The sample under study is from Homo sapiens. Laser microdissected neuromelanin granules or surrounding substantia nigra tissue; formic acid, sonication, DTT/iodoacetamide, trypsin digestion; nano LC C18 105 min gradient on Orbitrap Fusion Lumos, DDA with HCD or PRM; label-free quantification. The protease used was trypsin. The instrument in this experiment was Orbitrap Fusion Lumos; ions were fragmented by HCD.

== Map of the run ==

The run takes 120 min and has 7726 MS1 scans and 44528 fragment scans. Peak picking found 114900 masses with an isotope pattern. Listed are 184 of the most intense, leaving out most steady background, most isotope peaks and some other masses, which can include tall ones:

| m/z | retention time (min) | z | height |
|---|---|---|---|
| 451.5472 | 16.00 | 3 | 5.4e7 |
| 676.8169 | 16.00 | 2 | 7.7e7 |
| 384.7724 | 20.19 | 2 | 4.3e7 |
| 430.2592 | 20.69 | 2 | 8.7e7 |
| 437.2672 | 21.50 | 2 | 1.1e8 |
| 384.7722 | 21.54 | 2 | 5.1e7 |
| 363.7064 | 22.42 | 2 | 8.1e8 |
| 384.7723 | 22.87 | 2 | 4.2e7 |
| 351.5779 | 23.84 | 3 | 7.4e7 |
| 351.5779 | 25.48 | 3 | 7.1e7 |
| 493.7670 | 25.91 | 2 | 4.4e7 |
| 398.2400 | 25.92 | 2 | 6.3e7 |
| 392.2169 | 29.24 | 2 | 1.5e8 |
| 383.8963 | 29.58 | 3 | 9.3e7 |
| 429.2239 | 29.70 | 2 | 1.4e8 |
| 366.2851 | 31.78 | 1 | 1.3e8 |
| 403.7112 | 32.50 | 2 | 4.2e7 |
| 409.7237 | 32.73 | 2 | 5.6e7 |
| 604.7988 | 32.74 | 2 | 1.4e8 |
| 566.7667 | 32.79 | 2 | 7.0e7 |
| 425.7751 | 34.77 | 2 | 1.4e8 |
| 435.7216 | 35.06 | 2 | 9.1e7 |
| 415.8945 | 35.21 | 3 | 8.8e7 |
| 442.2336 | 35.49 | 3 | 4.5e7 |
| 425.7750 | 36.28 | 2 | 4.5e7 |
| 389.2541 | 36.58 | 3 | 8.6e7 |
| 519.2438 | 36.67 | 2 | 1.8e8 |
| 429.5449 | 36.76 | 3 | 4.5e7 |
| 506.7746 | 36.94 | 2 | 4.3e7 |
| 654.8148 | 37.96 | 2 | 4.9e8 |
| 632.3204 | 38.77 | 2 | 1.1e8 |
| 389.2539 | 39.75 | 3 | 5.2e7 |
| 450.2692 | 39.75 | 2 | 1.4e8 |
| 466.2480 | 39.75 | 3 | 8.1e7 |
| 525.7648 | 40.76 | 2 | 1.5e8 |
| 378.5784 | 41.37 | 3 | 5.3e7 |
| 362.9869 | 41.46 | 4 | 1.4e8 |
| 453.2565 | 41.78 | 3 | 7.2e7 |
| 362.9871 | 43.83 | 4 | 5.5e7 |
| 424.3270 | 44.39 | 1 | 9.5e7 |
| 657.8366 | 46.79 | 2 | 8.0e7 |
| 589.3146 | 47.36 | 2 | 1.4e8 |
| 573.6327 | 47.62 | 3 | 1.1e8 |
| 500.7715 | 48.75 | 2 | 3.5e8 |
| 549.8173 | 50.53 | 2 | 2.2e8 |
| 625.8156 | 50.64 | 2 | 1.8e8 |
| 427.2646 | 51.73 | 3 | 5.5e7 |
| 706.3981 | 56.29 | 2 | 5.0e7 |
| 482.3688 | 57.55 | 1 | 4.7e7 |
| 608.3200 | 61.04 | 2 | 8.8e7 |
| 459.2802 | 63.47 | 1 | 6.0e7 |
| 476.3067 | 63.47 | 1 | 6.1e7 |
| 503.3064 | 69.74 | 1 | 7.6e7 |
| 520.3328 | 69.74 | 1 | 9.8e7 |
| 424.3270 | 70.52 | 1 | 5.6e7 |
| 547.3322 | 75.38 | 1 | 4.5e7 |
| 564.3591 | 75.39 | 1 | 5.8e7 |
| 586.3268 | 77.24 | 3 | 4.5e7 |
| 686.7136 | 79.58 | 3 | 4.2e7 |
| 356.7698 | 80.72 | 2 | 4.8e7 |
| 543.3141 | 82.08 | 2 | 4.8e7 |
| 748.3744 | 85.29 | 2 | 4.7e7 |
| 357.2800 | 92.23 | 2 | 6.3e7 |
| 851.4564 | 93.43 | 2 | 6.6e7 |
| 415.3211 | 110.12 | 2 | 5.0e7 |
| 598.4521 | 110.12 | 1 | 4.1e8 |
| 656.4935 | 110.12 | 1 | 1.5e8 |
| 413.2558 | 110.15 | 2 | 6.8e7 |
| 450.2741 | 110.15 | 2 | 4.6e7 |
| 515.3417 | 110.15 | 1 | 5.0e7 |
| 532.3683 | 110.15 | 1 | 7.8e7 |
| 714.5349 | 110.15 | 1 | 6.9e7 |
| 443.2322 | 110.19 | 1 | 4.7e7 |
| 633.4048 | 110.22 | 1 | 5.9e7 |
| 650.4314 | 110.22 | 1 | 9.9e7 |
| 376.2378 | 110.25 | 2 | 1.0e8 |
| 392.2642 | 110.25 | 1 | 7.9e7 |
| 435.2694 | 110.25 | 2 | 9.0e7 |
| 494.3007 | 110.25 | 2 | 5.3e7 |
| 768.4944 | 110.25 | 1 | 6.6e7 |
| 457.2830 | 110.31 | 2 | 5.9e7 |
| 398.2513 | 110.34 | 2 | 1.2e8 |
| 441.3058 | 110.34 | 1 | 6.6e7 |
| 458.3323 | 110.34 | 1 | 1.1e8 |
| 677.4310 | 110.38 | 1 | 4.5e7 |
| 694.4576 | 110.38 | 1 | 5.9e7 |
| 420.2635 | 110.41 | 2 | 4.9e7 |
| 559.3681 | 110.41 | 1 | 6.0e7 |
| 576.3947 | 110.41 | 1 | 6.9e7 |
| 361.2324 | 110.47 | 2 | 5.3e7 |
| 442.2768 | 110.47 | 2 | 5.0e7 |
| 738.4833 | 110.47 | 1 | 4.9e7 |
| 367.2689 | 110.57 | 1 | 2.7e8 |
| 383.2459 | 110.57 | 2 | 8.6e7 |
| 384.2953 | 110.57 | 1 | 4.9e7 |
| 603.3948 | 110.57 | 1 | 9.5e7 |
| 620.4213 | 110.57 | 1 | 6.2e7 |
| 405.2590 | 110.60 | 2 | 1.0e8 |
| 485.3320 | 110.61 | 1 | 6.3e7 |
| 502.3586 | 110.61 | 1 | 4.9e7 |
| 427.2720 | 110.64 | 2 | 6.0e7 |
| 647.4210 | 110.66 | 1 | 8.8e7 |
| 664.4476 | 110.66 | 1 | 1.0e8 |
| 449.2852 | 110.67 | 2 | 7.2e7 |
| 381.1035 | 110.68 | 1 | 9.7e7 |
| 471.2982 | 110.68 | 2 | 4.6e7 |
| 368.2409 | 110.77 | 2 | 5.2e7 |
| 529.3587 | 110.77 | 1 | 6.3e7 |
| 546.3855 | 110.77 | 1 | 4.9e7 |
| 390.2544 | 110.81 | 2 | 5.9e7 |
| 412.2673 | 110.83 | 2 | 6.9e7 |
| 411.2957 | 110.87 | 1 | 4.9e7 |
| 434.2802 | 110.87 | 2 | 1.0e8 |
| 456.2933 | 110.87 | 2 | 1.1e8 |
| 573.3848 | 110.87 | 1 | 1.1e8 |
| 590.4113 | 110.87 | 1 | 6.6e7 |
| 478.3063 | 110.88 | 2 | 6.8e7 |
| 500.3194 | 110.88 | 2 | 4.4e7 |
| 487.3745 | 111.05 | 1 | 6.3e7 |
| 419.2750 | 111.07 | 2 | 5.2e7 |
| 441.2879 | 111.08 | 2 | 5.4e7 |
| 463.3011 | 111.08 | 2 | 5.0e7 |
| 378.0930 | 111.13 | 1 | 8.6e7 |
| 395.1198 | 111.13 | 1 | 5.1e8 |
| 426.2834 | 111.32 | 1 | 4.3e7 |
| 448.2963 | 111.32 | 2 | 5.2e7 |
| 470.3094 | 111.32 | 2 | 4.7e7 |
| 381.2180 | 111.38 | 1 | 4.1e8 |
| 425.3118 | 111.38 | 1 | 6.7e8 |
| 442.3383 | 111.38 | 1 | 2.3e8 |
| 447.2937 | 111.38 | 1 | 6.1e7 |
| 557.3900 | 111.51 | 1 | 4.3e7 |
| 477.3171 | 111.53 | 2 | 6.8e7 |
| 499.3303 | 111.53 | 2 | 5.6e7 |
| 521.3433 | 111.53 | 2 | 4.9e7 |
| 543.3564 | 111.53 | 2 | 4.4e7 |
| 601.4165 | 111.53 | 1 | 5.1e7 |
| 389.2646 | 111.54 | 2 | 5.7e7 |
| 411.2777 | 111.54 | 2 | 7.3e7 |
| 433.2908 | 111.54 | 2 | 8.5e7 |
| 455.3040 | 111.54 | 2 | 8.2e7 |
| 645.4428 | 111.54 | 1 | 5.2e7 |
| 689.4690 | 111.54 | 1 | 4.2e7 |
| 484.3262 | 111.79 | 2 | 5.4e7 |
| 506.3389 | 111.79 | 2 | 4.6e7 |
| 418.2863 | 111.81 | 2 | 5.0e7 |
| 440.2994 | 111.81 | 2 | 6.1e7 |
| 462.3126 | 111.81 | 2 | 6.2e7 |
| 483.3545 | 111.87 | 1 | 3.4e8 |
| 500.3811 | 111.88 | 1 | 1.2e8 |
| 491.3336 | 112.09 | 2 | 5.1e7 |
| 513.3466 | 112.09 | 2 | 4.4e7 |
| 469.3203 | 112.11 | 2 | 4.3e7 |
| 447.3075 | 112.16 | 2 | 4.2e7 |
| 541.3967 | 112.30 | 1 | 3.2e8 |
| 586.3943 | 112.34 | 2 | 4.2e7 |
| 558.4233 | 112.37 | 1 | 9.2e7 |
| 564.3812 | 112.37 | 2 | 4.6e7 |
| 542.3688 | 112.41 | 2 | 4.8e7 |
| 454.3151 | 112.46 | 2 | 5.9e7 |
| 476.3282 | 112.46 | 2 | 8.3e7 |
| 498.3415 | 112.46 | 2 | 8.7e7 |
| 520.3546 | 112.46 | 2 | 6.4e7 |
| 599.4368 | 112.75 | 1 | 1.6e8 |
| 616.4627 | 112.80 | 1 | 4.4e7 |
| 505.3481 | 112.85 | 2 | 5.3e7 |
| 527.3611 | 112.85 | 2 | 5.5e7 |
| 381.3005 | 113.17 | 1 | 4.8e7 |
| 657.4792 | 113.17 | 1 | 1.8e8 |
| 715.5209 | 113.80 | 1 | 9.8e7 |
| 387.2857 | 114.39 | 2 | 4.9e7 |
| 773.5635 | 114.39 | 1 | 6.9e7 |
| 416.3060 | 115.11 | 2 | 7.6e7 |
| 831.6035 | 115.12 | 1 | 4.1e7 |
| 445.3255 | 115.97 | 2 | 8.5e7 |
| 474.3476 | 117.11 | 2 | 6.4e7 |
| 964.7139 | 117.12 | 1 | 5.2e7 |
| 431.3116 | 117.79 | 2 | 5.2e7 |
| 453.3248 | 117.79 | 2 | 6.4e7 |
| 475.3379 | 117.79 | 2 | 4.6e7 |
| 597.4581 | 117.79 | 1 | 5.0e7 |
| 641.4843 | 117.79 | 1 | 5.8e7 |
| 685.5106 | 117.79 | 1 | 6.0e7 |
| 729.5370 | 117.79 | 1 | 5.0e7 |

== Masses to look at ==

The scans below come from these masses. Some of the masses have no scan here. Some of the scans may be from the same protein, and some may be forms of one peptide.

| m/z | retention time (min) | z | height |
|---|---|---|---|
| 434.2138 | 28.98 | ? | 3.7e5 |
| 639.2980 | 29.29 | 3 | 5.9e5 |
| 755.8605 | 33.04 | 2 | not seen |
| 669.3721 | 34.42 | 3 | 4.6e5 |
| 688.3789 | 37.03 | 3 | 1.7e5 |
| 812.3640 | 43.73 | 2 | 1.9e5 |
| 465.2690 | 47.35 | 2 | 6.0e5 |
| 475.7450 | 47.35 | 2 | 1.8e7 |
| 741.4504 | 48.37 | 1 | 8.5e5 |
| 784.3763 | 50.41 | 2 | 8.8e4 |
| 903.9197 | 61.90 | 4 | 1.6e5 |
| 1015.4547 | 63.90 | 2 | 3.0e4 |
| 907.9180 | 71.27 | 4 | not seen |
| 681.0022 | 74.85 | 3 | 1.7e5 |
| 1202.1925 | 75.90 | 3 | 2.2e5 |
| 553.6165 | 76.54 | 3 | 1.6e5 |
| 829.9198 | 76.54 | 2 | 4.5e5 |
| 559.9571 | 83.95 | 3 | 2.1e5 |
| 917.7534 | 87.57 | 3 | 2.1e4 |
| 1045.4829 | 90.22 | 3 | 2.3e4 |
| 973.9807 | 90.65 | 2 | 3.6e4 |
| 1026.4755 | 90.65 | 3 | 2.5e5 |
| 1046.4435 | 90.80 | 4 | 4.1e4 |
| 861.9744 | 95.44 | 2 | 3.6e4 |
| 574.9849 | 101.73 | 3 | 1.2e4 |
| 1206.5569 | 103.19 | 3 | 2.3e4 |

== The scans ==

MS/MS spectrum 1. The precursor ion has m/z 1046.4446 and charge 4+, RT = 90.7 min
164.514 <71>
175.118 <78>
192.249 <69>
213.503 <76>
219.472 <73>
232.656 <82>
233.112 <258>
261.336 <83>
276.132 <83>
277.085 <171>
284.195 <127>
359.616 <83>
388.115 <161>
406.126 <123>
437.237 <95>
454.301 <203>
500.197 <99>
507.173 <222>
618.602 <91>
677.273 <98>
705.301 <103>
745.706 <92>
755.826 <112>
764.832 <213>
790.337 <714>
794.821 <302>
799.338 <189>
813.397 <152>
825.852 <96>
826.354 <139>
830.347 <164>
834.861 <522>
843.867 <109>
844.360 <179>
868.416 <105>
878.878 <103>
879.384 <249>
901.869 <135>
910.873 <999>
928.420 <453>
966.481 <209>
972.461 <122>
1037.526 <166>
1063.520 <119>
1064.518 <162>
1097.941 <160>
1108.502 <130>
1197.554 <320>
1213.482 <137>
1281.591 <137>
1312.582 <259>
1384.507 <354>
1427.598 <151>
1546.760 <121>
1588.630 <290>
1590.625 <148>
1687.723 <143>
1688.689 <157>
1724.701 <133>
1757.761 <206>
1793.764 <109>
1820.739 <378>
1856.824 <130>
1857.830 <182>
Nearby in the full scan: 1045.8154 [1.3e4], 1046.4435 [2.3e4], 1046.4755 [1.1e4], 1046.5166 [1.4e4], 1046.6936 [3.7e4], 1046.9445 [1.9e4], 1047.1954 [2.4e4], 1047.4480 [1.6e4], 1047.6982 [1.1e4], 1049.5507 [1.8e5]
Explained peaks: 233.112 (y2), 284.195 (b3), 388.115 (internal EEM(+15.99)-H2O), 406.126 (internal EEM(+15.99)), 437.237 (internal PPLE), 454.301 (b5), 500.197 (internal PTADD), 507.173 (internal TEEM(+15.99)), 813.397 (b8), 878.878 (y16-CH4SO²⁺), 901.869 (y16-H2O²⁺), 910.873 (y16²⁺), 928.420 (b9), 1108.502 (b11-H2O), 1197.554 (b12), 1213.482 (y21²⁺), 1312.582 (b13), 1384.507 (y12), 1427.598 (b14), 1757.761 (b18), 1820.739 (y16), 1856.824 (b19), 1857.830 (b19+i)
Peptide: LGLGIDEDDPTADDTSAAVTEEM(+15.99)PPLEGDDDTSRM(+15.99)EEVD
How sure: 90%
Source protein: Heat shock protein HSP 90-alpha (HSP90AA1, P07900)

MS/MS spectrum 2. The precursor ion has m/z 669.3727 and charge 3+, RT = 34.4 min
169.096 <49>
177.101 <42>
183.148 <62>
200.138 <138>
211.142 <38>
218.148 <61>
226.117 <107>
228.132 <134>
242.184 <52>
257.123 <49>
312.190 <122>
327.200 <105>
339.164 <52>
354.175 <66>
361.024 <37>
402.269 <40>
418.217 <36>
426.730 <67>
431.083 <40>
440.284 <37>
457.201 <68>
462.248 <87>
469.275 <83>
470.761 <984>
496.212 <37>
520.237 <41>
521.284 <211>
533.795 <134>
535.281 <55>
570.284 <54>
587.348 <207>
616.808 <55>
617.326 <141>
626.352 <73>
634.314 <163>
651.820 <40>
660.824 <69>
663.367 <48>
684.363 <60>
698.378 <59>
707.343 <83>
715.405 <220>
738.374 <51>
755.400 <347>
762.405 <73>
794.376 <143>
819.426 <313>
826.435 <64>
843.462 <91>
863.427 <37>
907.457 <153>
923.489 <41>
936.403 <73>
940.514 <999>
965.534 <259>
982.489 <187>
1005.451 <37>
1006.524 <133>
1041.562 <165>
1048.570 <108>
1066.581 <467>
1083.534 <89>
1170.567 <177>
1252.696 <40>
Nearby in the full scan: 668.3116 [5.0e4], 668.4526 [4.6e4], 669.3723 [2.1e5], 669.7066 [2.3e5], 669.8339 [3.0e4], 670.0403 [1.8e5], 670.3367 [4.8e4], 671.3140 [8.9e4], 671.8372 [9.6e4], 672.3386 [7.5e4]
Explained peaks: 169.096 (internal AP), 183.148 (internal PI-CO), 200.138 (y2-H2O), 211.142 (internal PI), 218.148 (y2), 226.117 (internal PQ), 242.184 (b2), 257.123 (internal QQ), 312.190 (internal PIT), 354.175 (internal PQQ), 402.269 (y4), 418.217 (b8-NH3²⁺), 426.730 (b8²⁺), 462.248 (y9-NH3²⁺), 470.761 (y9²⁺), 521.284 (y10²⁺), 533.795 (b10²⁺), 587.348 (y6), 626.352 (y12²⁺), 663.367 (p-H2O³⁺), 684.363 (b6), 698.378 (y7-NH3), 715.405 (y7), 738.374 (b7-NH3), 755.400 (b7), 826.435 (y8-NH3), 843.462 (y8), 923.489 (y9-NH3), 940.514 (y9), 965.534 (b9), 1041.562 (y10), 1048.570 (b10-H2O), 1066.581 (b10)
Peptide: LKEQGQAPITPQQGQALAK
How sure: 99%
Source protein: Rho-related GTP-binding protein RhoG (RHOG, P84095)

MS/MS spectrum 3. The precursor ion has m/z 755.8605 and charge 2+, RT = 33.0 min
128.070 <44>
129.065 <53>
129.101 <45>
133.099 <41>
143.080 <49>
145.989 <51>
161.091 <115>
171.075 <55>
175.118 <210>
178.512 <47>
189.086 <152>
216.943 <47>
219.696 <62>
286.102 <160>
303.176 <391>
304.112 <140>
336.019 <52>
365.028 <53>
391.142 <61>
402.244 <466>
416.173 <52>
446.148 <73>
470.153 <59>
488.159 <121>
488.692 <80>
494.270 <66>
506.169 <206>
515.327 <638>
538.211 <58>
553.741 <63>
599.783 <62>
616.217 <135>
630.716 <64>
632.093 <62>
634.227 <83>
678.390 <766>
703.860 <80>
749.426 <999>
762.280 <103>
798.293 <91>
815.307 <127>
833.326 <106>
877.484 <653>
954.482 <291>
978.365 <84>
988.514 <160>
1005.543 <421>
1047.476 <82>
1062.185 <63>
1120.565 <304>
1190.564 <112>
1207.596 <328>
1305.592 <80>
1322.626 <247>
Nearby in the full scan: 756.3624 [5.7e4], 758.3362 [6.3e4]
Explained peaks: 161.091 (a2), 171.075 (b2-H2O), 175.118 (y1), 189.086 (b2), 286.102 (b3-H2O), 303.176 (y2), 304.112 (b3), 391.142 (b4), 402.244 (y3), 446.148 (internal DSDQ), 488.159 (b5-H2O), 506.169 (b5), 515.327 (y4), 616.217 (b6-H2O), 634.227 (b6), 678.390 (y5), 749.426 (y6), 762.280 (b7), 815.307 (b8-H2O), 833.326 (b8), 877.484 (y7), 978.365 (b9-H2O), 988.514 (y8-NH3), 1005.543 (y8), 1120.565 (y9), 1190.564 (y10-NH3), 1207.596 (y10), 1305.592 (y11-NH3), 1322.626 (y11)
Peptide: TSDSDQQAYLVQR
How sure: 99%
Source protein: Optineurin (OPTN, Q96CV9)

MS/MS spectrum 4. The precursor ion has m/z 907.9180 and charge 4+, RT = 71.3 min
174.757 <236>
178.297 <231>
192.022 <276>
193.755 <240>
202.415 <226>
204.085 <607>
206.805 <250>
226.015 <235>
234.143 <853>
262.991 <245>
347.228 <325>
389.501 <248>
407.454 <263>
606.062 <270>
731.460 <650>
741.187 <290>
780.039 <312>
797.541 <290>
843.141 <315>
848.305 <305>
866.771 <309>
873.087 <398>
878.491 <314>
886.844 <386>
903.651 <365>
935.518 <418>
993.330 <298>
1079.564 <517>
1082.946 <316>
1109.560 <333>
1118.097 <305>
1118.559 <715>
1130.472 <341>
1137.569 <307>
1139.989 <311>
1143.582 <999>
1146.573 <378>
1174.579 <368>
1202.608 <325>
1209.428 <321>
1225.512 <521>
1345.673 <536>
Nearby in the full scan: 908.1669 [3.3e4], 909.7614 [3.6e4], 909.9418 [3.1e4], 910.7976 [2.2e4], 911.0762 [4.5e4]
Explained peaks: 234.143 (y2), 347.228 (y3), 731.460 (y7), 878.491 (y8), 903.651 (p-NH3⁴⁺), 935.518 (y9), 1079.564 (y11), 1082.946 (b17²⁺), 1109.560 (y22-NH3²⁺), 1130.472 (b18-H2O²⁺), 1137.569 (y23-H2O²⁺), 1146.573 (y23²⁺), 1209.428 (b9)
Peptide: KEC(+57.02)ENC(+57.02)DC(+57.02)LQGFQLTH(+57.02)SLGGGTGSGM(+15.99)GTLLISK
How sure: 20%
Lower-ranked matches: (+57.02)-KEC(+57.02)ENC(+57.02)DC(+57.02)LQGFQLTHSLGGGTGSGM(+15.99)GTLLISK (confidence 15%)
Source protein: Tubulin beta-3 chain (TUBB3, Q13509), if the peptide is right

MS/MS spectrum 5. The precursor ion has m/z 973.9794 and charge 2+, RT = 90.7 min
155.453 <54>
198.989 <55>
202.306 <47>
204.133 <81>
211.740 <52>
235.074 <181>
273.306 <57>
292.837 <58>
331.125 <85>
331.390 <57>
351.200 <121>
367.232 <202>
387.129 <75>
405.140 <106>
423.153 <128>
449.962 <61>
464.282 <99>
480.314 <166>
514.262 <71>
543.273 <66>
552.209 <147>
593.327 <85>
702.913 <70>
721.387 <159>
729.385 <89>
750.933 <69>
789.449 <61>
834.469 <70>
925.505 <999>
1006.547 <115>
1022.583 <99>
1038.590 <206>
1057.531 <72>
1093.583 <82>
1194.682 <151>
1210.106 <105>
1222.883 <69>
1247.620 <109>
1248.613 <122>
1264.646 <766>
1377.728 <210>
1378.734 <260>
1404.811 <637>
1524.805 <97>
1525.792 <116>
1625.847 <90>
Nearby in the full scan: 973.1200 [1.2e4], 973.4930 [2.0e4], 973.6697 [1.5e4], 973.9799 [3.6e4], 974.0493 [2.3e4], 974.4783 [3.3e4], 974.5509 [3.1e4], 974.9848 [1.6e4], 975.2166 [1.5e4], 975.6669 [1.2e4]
Explained peaks: no assignments
Peptide: unassigned

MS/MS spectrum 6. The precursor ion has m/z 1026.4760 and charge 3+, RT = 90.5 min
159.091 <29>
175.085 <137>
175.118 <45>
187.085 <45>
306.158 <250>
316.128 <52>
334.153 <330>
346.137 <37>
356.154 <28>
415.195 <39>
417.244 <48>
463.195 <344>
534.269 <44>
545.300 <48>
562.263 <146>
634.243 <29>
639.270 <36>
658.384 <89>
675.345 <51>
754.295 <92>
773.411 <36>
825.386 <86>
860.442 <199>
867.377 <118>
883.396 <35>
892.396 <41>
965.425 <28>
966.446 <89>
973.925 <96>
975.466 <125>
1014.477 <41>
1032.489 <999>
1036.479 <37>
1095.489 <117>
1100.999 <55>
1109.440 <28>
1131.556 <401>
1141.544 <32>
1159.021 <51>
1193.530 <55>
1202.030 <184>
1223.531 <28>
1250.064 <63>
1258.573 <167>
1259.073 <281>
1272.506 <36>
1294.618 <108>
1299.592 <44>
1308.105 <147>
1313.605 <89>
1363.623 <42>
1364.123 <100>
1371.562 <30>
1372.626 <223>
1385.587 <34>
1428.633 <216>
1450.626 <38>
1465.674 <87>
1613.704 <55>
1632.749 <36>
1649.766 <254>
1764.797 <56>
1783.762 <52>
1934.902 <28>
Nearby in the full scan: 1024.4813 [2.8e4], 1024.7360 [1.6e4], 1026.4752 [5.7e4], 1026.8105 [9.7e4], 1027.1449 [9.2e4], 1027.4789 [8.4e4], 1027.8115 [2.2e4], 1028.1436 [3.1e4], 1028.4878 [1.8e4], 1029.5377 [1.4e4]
Explained peaks: 159.091 (immonium W), 175.118 (y1), 306.158 (a2), 316.128 (internal WE), 334.153 (b2), 356.154 (internal PSGN), 415.195 (internal WEV), 417.244 (y3), 463.195 (b3), 534.269 (a4), 545.300 (y4), 562.263 (b4), 658.384 (y5), 675.345 (b5), 773.411 (y6), 825.386 (y15²⁺), 860.442 (y7), 883.396 (b16-H2O²⁺), 892.396 (b16²⁺), 973.925 (b17²⁺), 975.466 (y8), 1014.477 (y9-H2O), 1032.489 (y9), 1036.479 (y19²⁺), 1100.999 (y20²⁺), 1131.556 (y10), 1202.030 (y22²⁺), 1250.064 (y23-NH3²⁺), 1258.573 (y23²⁺), 1259.073 (y23²⁺+i), 1294.618 (y11), 1299.592 (y24-NH3²⁺), 1308.105 (y24²⁺), 1313.605 (b11), 1363.623 (y25-H2O²⁺), 1364.123 (y25-NH3²⁺), 1372.626 (y25²⁺), 1428.633 (b12), 1465.674 (y13), 1632.749 (y15-NH3), 1649.766 (y15), 1764.797 (y16), 1934.902 (y18)
Peptide: FWEVISDEHGIDPSGNYVGDSDLQLER
How sure: 99%
Source protein: Tubulin beta-3 chain (TUBB3, Q13509)

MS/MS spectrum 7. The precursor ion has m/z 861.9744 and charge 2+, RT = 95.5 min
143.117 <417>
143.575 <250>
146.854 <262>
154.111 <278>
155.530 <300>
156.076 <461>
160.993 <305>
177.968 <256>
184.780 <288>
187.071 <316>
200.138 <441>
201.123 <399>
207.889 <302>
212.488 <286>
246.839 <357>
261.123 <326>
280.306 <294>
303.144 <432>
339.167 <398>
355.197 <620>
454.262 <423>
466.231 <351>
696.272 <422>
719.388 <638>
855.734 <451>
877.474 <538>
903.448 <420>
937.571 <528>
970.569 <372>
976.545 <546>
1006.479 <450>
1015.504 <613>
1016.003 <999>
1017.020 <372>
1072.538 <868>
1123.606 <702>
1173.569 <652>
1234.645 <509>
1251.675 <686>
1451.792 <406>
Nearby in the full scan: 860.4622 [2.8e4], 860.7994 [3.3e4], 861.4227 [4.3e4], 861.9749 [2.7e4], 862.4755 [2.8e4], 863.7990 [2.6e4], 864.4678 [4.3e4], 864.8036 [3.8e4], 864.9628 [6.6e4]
Explained peaks: 355.197 (b4-H2O), 454.262 (b5-H2O), 877.474 (y7), 976.545 (y8), 1123.606 (y9), 1234.645 (y10-NH3), 1251.675 (y10), 1451.792 (y12)
Peptide: SALTVQFVQGIFVE(+57.02)K
How sure: 35%
Source protein: Ras-related protein Rap-1A (RAP1A, P62834) (or a close relative), if the peptide is right

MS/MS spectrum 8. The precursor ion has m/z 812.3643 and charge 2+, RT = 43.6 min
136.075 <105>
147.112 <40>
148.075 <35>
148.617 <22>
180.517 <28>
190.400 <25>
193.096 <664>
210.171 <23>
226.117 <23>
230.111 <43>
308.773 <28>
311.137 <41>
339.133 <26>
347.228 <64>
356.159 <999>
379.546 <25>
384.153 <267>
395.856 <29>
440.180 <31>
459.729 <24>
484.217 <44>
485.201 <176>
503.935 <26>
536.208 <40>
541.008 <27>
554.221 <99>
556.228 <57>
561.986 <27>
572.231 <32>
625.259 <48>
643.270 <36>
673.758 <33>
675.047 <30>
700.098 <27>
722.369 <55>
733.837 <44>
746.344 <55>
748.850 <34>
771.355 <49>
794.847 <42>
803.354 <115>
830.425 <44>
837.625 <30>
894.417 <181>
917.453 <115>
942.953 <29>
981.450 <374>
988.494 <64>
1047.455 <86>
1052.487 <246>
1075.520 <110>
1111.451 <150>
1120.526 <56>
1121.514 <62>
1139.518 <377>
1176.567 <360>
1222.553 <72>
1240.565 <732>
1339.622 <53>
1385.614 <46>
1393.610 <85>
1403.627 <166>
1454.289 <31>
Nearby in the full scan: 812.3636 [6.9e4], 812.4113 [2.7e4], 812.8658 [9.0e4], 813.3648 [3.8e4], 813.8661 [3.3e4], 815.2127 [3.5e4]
Explained peaks: 136.075 (immonium Y), 147.112 (y1), 193.096 (a1), 347.228 (y3), 356.159 (a2), 384.153 (b2), 485.201 (b3), 554.221 (b4-H2O), 572.231 (b4), 625.259 (b5-H2O), 643.270 (b5), 722.369 (y6), 803.354 (p-H2O²⁺), 830.425 (y8-CH4SO), 894.417 (y8), 917.453 (y9-CH4SO), 981.450 (y9), 988.494 (y10-CH4SO), 1052.487 (y10), 1075.520 (y11-CH4SO), 1121.514 (y11-H2O), 1139.518 (y11), 1176.567 (y12-CH4SO), 1222.553 (y12-H2O), 1240.565 (y12), 1339.622 (y13-CH4SO), 1385.614 (y13-H2O), 1403.627 (y13)
Peptide: (+57.02)-YYTSASGDEM(+15.99)VSLK
How sure: 80%
Source protein: Heat shock protein HSP 90-alpha (HSP90AA1, P07900), if the peptide is right

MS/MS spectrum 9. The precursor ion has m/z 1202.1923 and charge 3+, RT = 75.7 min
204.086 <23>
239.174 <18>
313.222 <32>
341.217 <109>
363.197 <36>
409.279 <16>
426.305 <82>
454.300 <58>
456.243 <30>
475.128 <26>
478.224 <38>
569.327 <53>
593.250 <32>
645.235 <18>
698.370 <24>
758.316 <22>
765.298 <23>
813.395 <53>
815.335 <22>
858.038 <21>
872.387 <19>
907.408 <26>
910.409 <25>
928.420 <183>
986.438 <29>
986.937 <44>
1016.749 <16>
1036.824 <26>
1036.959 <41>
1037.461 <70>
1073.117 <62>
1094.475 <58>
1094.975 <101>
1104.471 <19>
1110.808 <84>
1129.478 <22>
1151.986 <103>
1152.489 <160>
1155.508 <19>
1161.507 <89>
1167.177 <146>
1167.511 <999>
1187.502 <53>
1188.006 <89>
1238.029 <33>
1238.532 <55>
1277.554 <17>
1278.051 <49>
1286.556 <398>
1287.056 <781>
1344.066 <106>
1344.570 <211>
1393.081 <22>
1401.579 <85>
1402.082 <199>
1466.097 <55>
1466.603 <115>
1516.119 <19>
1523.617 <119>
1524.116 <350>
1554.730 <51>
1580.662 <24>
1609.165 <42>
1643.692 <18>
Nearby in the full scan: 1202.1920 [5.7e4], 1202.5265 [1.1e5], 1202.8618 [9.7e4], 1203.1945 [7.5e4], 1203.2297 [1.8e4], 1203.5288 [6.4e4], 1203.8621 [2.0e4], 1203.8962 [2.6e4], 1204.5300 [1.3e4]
Explained peaks: no assignments
Peptide: no peptide assigned

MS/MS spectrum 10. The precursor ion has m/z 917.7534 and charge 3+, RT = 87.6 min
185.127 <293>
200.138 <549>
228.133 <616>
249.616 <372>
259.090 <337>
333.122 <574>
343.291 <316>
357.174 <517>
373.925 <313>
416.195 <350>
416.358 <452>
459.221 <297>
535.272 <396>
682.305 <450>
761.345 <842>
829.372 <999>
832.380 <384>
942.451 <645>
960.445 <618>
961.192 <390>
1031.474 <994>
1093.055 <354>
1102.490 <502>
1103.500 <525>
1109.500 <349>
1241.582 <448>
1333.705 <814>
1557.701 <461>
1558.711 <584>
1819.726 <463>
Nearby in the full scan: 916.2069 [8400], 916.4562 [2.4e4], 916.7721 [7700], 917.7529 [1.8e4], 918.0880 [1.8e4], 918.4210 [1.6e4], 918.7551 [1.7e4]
Explained peaks: 200.138 (a2), 228.133 (b2), 357.174 (b3), 535.272 (y5), 682.305 (y6), 761.345 (b6), 829.372 (y7), 832.380 (b7), 942.451 (y8), 960.445 (b8), 1031.474 (b9), 1557.701 (y14), 1558.711 (y14+i)
Peptide: (+57.02)-AVEFQEAQAYADDNSLLFM(+15.99)ETSAK
How sure: 40%
Source protein: Ras-related protein Rab-5C (RAB5C, P51148), if the peptide is right

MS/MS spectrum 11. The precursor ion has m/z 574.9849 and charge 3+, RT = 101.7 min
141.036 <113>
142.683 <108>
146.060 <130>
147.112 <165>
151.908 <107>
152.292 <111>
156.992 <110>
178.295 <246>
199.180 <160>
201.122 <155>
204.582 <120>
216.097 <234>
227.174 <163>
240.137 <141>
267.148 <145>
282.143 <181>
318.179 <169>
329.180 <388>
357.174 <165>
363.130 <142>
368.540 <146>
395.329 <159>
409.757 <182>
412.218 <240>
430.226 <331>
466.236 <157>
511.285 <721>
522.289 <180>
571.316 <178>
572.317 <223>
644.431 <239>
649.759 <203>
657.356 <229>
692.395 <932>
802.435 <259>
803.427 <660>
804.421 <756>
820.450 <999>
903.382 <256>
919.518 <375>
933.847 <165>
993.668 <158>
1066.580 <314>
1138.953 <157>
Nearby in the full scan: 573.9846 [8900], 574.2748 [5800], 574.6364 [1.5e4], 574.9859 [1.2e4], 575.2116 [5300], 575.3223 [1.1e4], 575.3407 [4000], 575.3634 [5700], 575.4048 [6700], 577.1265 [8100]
Explained peaks: 147.112 (y1), 201.122 (internal TV), 216.097 (b2), 318.179 (internal GIF), 329.180 (b3), 412.218 (b4-H2O), 430.226 (b4), 511.285 (b5-H2O), 522.289 (y4), 657.356 (b6), 692.395 (y6), 802.435 (y7-H2O), 803.427 (y7-NH3), 804.421 (b7), 820.450 (y7), 919.518 (y8), 1066.580 (y9)
Peptide: (+57.02)-SALTVQFVQGIFVEK
How sure: 75%
Source protein: Ras-related protein Rap-1A (RAP1A, P62834) (or a close relative), if the peptide is right

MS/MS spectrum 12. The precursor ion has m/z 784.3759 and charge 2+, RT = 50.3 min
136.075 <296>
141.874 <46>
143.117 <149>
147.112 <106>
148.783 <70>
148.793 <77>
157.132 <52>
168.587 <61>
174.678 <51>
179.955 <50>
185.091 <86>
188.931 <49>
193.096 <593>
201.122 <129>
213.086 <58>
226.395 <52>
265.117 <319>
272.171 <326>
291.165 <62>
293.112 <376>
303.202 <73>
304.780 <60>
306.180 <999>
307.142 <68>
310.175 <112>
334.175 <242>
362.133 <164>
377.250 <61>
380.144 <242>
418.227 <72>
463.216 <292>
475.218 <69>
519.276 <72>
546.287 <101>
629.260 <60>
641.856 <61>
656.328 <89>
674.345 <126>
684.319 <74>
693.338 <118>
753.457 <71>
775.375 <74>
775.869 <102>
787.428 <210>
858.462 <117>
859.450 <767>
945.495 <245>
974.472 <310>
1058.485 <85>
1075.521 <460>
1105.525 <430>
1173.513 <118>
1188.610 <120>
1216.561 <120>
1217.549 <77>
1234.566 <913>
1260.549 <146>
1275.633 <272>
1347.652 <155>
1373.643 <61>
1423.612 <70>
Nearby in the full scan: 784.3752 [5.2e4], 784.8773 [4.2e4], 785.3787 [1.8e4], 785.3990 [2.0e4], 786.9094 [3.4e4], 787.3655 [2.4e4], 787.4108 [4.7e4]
Explained peaks: 136.075 (immonium Y), 147.112 (y1), 265.117 (a2), 291.165 (y3), 293.112 (b2), 362.133 (b3-H2O), 380.144 (b3), 475.218 (b4-H2O), 519.276 (y5), 775.375 (p-H2O²⁺), 775.869 (p-NH3²⁺), 859.450 (y8), 974.472 (y9), 1058.485 (y10-NH3), 1075.521 (y10), 1188.610 (y11), 1260.549 (b11-NH3), 1275.633 (y12)
Peptide: YESLTDPSK(+27.99)LDSGK
How sure: 90%
Source protein: Heat shock protein HSP 90-alpha (HSP90AA1, P07900) (or a close relative)

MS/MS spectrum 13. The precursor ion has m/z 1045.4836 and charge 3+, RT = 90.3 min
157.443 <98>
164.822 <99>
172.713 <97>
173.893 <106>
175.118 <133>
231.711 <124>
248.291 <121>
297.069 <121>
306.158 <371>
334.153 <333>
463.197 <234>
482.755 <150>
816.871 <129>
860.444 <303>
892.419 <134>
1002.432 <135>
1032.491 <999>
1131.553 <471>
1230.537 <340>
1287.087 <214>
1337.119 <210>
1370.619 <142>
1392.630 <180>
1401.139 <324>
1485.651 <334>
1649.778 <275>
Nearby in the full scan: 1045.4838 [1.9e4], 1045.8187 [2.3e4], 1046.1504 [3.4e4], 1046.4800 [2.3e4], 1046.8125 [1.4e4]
Explained peaks: 175.118 (y1), 306.158 (a2), 334.153 (b2), 463.197 (b3), 816.871 (y15-NH3²⁺), 860.444 (y7), 1002.432 (b17²⁺), 1032.491 (y9), 1131.553 (y10), 1230.537 (y22²⁺), 1287.087 (y23²⁺), 1370.619 (b11), 1392.630 (y25-NH3²⁺), 1401.139 (y25²⁺), 1485.651 (b12), 1649.778 (y15)
Peptide: FWEVISDEH(+57.02)GIDPSGNYVGDSDLQLER
How sure: 25%
Lower-ranked matches: FWEVISD(+57.02)EHGIDPSGNYVGDSDLQLER (confidence 5%); FWEVISDE(+57.02)HGIDPSGNYVGDSDLQLER (confidence 5%)
Source protein: Tubulin beta-3 chain (TUBB3, Q13509), if the peptide is right

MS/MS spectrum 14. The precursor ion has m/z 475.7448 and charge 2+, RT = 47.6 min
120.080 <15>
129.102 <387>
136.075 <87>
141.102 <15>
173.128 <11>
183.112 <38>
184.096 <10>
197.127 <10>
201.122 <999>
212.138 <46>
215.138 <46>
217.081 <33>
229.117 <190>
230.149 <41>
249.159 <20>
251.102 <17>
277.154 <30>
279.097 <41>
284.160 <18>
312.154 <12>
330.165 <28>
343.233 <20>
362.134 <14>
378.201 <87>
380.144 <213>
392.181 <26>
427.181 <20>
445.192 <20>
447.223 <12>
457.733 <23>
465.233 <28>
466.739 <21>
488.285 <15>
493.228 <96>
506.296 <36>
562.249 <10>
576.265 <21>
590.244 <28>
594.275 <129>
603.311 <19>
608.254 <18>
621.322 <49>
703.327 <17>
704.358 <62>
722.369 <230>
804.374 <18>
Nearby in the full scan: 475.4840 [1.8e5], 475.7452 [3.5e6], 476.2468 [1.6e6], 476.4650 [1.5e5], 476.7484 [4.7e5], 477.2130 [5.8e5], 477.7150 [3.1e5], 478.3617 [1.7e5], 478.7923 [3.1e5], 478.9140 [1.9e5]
Explained peaks: 129.102 (y1-H2O), 197.127 (internal LT-H2O), 201.122 (a2), 215.138 (internal LT), 229.117 (b2), 230.149 (y2-H2O), 312.154 (b3-H2O), 330.165 (b3), 343.233 (y3-H2O), 362.134 (internal TME), 466.739 (p-H2O²⁺), 562.249 (a5), 590.244 (b5), 603.311 (y5-H2O), 621.322 (y5), 703.327 (b6), 704.358 (y6-H2O), 722.369 (y6), 804.374 (b7)
Peptide: EVTMELTK
How sure: 40%
Lower-ranked matches: (+57.02)-EFLEVEK (confidence 10%)

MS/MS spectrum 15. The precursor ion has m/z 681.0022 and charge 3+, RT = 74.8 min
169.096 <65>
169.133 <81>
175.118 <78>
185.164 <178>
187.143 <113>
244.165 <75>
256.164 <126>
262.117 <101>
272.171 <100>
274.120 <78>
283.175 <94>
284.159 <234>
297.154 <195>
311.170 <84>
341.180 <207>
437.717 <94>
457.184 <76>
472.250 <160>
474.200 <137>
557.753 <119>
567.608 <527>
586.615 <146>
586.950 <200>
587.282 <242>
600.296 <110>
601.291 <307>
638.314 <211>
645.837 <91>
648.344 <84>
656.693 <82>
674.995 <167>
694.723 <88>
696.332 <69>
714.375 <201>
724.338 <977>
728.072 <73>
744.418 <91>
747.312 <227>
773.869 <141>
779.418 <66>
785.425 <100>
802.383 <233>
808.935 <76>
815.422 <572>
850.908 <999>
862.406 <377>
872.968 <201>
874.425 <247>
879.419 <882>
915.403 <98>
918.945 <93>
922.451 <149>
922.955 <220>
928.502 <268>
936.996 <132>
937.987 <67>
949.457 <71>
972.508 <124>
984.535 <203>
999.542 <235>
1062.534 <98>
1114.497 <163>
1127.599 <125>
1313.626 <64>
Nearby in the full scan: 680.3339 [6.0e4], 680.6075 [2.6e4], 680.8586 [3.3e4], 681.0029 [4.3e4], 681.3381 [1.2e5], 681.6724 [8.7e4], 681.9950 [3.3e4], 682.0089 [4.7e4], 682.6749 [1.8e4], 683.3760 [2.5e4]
Explained peaks: 175.118 (y1), 256.164 (a3), 284.159 (b3), 311.170 (internal GPGV), 341.180 (b4), 586.615 (y17³⁺), 586.950 (y17³⁺+i), 587.282 (y17³⁺+2i), 638.314 (y11²⁺), 674.995 (p-H2O³⁺), 724.338 (y13²⁺), 773.869 (y14²⁺), 802.383 (y15²⁺), 850.908 (y16²⁺), 879.419 (y17²⁺)
Peptide: (+42.01)-AGLGPGVGDSEGGPRPLFC(+57.02)R
How sure: 90%
Source protein: Protein kinase C gamma type (PRKCG, P05129)

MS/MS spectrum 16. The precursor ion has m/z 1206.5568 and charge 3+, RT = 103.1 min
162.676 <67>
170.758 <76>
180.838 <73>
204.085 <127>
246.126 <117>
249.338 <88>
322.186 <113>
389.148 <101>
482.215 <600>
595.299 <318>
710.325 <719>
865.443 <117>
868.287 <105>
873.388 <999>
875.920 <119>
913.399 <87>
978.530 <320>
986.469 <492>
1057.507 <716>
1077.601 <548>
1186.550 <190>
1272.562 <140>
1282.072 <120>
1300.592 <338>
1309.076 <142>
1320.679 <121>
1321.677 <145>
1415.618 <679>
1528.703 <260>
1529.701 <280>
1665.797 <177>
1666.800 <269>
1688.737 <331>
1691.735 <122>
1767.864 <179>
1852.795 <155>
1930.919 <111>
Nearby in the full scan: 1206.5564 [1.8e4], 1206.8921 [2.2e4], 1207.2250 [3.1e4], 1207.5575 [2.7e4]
Explained peaks: 322.186 (y2), 389.148 (internal C(+57.02)ID), 482.215 (y3), 595.299 (y4), 710.325 (y5), 865.443 (b8), 873.388 (y6), 978.530 (b9), 986.469 (y7), 1057.507 (y8), 1077.601 (b10), 1186.550 (y9), 1272.562 (b22-NH3²⁺), 1300.592 (y10), 1320.679 (b12), 1321.677 (b12+i), 1415.618 (y11), 1528.703 (y12), 1529.701 (y12+i), 1665.797 (b15), 1666.800 (b15+i), 1688.737 (y13)
Peptide: NATLSIHQLVENTDETYC(+57.02)IDNEALYDIC(+57.02)FR
How sure: 99%
Source protein: Tubulin beta-3 chain (TUBB3, Q13509)

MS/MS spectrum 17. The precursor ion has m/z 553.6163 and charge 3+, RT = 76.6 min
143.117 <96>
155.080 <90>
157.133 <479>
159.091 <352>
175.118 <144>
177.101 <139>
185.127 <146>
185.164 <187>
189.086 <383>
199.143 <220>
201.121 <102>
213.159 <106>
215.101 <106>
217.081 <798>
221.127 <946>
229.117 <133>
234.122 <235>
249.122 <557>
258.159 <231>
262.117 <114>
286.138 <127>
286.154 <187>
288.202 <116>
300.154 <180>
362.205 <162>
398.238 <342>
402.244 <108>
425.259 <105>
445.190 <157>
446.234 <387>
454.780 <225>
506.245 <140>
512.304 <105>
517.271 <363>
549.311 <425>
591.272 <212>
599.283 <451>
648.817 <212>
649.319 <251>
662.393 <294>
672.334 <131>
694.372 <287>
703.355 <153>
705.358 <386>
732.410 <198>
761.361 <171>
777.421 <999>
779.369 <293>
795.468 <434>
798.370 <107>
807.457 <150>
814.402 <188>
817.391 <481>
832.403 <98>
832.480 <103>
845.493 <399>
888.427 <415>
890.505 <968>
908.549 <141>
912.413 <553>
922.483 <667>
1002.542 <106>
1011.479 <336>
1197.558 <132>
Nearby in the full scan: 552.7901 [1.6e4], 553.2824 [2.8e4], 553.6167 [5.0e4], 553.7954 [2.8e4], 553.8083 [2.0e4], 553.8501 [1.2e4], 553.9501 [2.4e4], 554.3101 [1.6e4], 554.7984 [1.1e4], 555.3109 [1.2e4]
Explained peaks: 159.091 (immonium W), 201.121 (y2-NH3), 215.101 (b2), 286.138 (b3), 446.234 (y5), 512.304 (b5), 517.271 (y6), 672.334 (b6), 703.355 (y7), 817.391 (y9), 888.427 (y10)
Peptide: VDAILC(+57.02)VAGGWAGGNAK
How sure: 99%
Source protein: Dihydropteridine reductase (QDPR, P09417)
Likely interfering peptide: TFLVWVNEEDHLR (3+, m/z 553.28): 175.118 (y1), 249.122 (b2), 288.202 (y2), 362.205 (b3), 425.259 (y3), 798.370 (y6), 912.413 (y7), 1011.479 (y8), 1197.558 (y9)

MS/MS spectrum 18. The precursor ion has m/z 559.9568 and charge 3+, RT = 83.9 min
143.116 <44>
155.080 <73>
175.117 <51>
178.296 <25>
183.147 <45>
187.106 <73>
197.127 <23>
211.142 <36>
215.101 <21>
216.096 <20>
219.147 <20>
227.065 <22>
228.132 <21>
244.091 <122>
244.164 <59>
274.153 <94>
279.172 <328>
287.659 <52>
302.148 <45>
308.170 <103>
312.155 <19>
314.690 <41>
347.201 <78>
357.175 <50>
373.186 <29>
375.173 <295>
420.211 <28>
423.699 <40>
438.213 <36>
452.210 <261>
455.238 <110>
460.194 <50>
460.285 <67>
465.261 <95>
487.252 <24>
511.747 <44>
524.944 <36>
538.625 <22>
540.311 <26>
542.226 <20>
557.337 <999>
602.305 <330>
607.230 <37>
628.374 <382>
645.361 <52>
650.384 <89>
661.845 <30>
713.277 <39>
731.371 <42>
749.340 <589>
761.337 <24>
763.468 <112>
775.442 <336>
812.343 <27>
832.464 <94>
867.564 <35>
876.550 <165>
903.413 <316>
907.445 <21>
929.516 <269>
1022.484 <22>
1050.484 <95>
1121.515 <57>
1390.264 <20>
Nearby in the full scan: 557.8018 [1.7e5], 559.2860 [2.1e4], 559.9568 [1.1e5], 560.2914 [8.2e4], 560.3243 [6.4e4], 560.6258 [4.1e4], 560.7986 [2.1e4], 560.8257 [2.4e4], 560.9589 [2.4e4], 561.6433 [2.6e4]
Explained peaks: 143.116 (a1), 155.080 (internal PG), 175.117 (y1), 183.147 (internal PL-CO), 211.142 (internal PL), 279.172 (y5²⁺), 302.148 (internal PGF), 308.170 (b2), 314.690 (y6²⁺), 347.201 (y3), 373.186 (internal PGFA), 375.173 (b5²⁺), 423.699 (b6²⁺), 452.210 (b7²⁺), 455.238 (b3), 460.285 (y4), 465.261 (y9²⁺), 538.625 (p-CH4SO³⁺), 540.311 (y5-NH3), 557.337 (y5), 602.305 (b4), 628.374 (y6), 749.340 (b5), 775.442 (y7), 832.464 (y8), 903.413 (b7), 929.516 (y9), 1022.484 (a8), 1050.484 (b8), 1121.515 (b9)
Peptide: (+57.02)-LHFFM(+15.99)PGFAPLTAR
How sure: 55%
Lower-ranked matches: LH(+57.02)FFM(+15.99)PGFAPLTAR (confidence 15%)
Source protein: Tubulin beta-3 chain (TUBB3, Q13509), if the peptide is right

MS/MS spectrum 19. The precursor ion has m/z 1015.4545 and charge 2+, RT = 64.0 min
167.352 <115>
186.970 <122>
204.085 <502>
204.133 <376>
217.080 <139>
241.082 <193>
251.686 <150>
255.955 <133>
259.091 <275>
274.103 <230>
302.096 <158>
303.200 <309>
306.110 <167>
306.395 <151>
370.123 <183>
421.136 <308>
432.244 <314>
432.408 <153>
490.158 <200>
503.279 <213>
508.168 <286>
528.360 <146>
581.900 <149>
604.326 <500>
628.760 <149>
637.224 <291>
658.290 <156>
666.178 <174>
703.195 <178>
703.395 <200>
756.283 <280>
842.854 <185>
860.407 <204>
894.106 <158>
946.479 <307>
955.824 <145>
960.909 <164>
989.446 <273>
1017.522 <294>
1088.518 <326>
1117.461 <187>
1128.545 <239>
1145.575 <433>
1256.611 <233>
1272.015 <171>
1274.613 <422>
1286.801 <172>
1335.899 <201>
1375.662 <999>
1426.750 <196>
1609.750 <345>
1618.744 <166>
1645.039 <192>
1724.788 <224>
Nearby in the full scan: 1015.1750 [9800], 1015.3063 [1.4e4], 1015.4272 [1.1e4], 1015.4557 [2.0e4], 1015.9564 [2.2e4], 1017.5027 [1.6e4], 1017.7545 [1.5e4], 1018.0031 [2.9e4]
Explained peaks: 204.133 (y2), 217.080 (internal TD), 303.200 (y3), 306.110 (b2), 421.136 (b3), 432.244 (y4), 490.158 (b4-H2O), 503.279 (y5), 508.168 (b4), 604.326 (y6), 637.224 (b5-H2O), 703.395 (y7), 756.283 (b6), 946.479 (y9), 1017.522 (y10), 1128.545 (y11-NH3), 1145.575 (y11), 1256.611 (y12-H2O), 1274.613 (y12), 1375.662 (y13), 1609.750 (y15), 1724.788 (y16)
Peptide: (+57.02)-M(+15.99)TDSFTEQADQVTAEVGK
How sure: 70%
Source protein: Dihydropteridine reductase (QDPR, P09417), if the peptide is right

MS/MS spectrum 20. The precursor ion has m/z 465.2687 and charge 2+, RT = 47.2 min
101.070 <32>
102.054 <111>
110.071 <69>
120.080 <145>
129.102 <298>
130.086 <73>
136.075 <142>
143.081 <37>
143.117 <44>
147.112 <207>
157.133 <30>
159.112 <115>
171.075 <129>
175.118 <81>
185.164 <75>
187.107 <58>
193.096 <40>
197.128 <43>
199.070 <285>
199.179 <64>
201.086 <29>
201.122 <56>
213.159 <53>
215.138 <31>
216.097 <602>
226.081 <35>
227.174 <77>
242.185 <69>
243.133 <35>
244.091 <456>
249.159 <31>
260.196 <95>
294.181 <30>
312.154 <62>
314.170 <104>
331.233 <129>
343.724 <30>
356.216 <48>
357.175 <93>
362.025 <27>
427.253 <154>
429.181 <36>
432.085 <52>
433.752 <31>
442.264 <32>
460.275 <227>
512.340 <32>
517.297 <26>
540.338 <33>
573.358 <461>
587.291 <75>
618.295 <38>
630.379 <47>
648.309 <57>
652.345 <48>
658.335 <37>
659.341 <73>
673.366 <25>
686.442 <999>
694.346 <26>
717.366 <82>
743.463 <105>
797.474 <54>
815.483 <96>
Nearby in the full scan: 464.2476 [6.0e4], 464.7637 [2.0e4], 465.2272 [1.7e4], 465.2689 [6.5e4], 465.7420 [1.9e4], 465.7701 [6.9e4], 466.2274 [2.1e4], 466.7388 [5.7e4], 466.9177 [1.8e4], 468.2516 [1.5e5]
Explained peaks: 102.054 (immonium E), 129.102 (y1-H2O), 130.086 (y1-NH3), 147.112 (y1), 199.179 (internal LL-CO), 201.086 (internal EA), 215.138 (internal EL-CO), 216.097 (a2), 226.081 (b2-H2O), 227.174 (internal LL), 242.185 (y2-H2O), 243.133 (internal EL), 244.091 (b2), 260.196 (y2), 314.170 (internal LEA), 331.233 (y3), 343.724 (y6²⁺), 356.216 (internal ELL), 357.175 (b3), 427.253 (internal LLEA), 442.264 (y4-H2O), 460.275 (y4), 573.358 (y5), 686.442 (y6), 797.474 (y7-H2O), 815.483 (y7)
Peptide: (+57.02)-GELLEAIK
How sure: 85%
Source protein: Superoxide dismutase [Mn], mitochondrial (SOD2, P04179)

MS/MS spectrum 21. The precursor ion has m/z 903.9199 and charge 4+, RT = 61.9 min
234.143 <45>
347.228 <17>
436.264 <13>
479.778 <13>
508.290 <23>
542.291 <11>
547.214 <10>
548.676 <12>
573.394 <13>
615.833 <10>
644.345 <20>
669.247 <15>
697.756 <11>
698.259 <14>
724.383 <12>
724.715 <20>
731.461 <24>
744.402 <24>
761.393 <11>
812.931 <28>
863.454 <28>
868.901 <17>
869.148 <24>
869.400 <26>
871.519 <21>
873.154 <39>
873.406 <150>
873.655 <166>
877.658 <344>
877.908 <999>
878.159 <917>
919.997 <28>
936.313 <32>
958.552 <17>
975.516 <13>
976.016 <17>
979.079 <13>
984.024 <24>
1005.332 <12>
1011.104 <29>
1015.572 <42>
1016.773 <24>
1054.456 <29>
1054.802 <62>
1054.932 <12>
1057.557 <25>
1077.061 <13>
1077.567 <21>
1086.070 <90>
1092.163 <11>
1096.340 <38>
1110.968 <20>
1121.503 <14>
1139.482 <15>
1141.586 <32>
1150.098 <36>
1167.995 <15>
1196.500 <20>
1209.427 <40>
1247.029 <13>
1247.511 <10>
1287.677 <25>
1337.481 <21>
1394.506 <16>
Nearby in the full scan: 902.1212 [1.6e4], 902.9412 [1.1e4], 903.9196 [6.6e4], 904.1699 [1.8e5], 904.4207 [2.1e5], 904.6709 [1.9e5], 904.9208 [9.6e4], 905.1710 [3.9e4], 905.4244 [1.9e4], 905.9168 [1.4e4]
Explained peaks: no assignments
Peptide: no peptide assigned

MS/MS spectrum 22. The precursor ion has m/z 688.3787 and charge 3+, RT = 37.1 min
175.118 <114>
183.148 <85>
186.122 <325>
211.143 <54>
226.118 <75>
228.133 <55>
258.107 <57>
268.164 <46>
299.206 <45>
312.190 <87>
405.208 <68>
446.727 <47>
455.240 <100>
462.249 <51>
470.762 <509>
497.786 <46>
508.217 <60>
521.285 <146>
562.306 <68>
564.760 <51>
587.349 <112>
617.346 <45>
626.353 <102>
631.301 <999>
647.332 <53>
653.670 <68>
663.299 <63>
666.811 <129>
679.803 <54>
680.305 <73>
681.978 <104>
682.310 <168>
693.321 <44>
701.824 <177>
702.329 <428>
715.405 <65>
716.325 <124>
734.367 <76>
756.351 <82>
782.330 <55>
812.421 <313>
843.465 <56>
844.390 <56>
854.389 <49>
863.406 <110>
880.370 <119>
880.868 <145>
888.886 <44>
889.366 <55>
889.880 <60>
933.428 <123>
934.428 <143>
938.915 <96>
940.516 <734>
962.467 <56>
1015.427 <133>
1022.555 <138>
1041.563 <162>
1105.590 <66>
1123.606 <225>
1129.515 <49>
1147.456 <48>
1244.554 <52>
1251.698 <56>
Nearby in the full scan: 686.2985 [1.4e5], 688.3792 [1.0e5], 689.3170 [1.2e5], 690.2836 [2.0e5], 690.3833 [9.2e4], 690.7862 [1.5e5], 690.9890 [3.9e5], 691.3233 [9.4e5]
Explained peaks: 299.206 (b2), 312.190 (internal PIT), 446.727 (b8-NH3²⁺), 455.240 (b8²⁺), 462.249 (y9-NH3²⁺), 470.762 (y9²⁺), 521.285 (y10²⁺), 562.306 (b10²⁺), 587.349 (y6), 617.346 (y12-H2O²⁺), 626.353 (y12²⁺), 715.405 (y7), 812.421 (b7), 843.465 (y8), 940.516 (y9), 1022.555 (b9), 1041.563 (y10), 1105.590 (b10-H2O), 1123.606 (b10), 1251.698 (y12)
Peptide: LK(+57.02)EQGQAPITPQQGQALAK
How sure: 20%
Lower-ranked matches: (+57.02)-LKEQGQAPITPQQGQALAK (confidence 10%)
Source protein: Rho-related GTP-binding protein RhoG (RHOG, P84095), if the peptide is right

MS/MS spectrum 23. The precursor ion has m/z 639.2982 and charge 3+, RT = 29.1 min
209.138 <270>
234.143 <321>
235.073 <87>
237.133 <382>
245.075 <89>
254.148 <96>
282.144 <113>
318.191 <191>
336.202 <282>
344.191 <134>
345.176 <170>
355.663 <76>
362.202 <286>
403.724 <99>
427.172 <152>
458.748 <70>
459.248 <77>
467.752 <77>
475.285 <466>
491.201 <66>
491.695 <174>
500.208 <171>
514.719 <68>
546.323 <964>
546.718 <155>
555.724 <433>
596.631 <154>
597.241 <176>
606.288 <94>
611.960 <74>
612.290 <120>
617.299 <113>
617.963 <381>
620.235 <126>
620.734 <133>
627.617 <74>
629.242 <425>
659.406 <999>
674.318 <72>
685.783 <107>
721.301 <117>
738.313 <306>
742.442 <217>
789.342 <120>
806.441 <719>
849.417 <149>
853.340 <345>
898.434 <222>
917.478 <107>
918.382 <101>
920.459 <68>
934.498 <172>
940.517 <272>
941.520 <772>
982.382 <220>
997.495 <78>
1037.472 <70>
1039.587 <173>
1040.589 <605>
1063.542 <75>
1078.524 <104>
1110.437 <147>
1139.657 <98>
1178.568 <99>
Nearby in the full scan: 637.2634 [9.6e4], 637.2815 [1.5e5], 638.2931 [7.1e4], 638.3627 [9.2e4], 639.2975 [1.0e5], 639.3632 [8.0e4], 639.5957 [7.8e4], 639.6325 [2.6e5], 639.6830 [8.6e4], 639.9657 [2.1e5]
Explained peaks: 234.143 (y2), 245.075 (internal DE), 344.191 (y3-H2O), 345.176 (y3-NH3), 362.202 (y3), 403.724 (y7²⁺), 427.172 (b7²⁺), 458.748 (y8-H2O²⁺), 459.248 (y8-H2O²⁺+i), 467.752 (y8²⁺), 475.285 (y4), 491.695 (b8²⁺), 546.323 (y5), 546.718 (b9-H2O²⁺), 555.724 (b9²⁺), 617.963 (p-CH4SO³⁺), 620.235 (b10-H2O²⁺), 620.734 (b10-NH3²⁺), 629.242 (b10²⁺), 659.406 (y6), 685.783 (b11²⁺), 721.301 (b12²⁺), 738.313 (b6), 742.442 (y7-CH4SO), 806.441 (y7), 853.340 (b7), 917.478 (y8-NH3), 934.498 (y8), 982.382 (b8), 1063.542 (y9), 1110.437 (b9), 1178.568 (y10)
Peptide: MSM(+31.99)KEVDEQM(+15.99)LAIQSK
How sure: 65%
Lower-ranked matches: M(+31.99)SMKEVDEQM(+15.99)LAIQSK (confidence 20%)
Source protein: Tubulin beta-3 chain (TUBB3, Q13509) (or a close relative)

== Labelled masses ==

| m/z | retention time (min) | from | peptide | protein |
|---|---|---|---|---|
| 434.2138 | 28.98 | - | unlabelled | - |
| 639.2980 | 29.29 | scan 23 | MSM(+31.99)KEVDEQM(+15.99)LAIQSK (site uncertain) | TUBB3 (or a close relative) |
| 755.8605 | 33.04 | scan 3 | TSDSDQQAYLVQR | OPTN |
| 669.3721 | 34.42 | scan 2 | LKEQGQAPITPQQGQALAK | RHOG |
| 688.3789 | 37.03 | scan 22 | LK(+57.02)EQGQAPITPQQGQALAK (only a guess) | RHOG, if the peptide is right |
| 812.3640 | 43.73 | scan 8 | (+57.02)-YYTSASGDEM(+15.99)VSLK (uncertain) | HSP90AA1, if the peptide is right |
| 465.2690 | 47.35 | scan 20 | (+57.02)-GELLEAIK | SOD2 |
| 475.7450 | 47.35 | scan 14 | EVTMELTK (only a guess) | - |
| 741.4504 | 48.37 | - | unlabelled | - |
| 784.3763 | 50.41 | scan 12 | YESLTDPSK(+27.99)LDSGK | HSP90AA1 (or a close relative) |
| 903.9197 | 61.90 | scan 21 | unlabelled | - |
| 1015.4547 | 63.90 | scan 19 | (+57.02)-M(+15.99)TDSFTEQADQVTAEVGK (uncertain) | QDPR, if the peptide is right |
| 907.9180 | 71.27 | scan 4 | KEC(+57.02)ENC(+57.02)DC(+57.02)LQGFQLTH(+57.02)SLGGGTGSGM(+15.99)GTLLISK (only a guess) | TUBB3, if the peptide is right |
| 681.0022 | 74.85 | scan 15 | (+42.01)-AGLGPGVGDSEGGPRPLFC(+57.02)R | PRKCG |
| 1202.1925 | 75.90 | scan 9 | unlabelled | - |
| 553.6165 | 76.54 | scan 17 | VDAILC(+57.02)VAGGWAGGNAK | QDPR |
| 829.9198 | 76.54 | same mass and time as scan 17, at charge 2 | VDAILC(+57.02)VAGGWAGGNAK | QDPR |
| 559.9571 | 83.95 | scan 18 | (+57.02)-LHFFM(+15.99)PGFAPLTAR (uncertain) | TUBB3, if the peptide is right |
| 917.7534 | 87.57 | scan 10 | (+57.02)-AVEFQEAQAYADDNSLLFM(+15.99)ETSAK (only a guess) | RAB5C, if the peptide is right |
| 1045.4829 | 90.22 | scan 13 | FWEVISDEH(+57.02)GIDPSGNYVGDSDLQLER (only a guess) | TUBB3, if the peptide is right |
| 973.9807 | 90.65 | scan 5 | unlabelled | - |
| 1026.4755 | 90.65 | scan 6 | FWEVISDEHGIDPSGNYVGDSDLQLER | TUBB3 |
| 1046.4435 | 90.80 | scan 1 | LGLGIDEDDPTADDTSAAVTEEM(+15.99)PPLEGDDDTSRM(+15.99)EEVD | HSP90AA1 |
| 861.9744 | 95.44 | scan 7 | SALTVQFVQGIFVE(+57.02)K (only a guess) | RAP1A (or a close relative), if the peptide is right |
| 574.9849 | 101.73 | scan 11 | (+57.02)-SALTVQFVQGIFVEK (uncertain) | RAP1A (or a close relative), if the peptide is right |
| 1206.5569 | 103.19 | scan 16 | NATLSIHQLVENTDETYC(+57.02)IDNEALYDIC(+57.02)FR | TUBB3 |

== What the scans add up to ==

- Scans 1 and 12: 2 peptides of Heat shock protein HSP 90-alpha (HSP90AA1, P07900). These scans cover residues 61-74 and 694-732 of its 732 residues. 1 of the peptides could also come from a close relative. Scan 8 may belong here too.
- Scans 6, 16 and 23: 3 peptides of Tubulin beta-3 chain (TUBB3, Q13509). These scans cover residues 20-46, 184-213 and 321-336 of its 450 residues. 1 of the peptides could also come from a close relative. Scans 4, 13 and 18 may belong here too.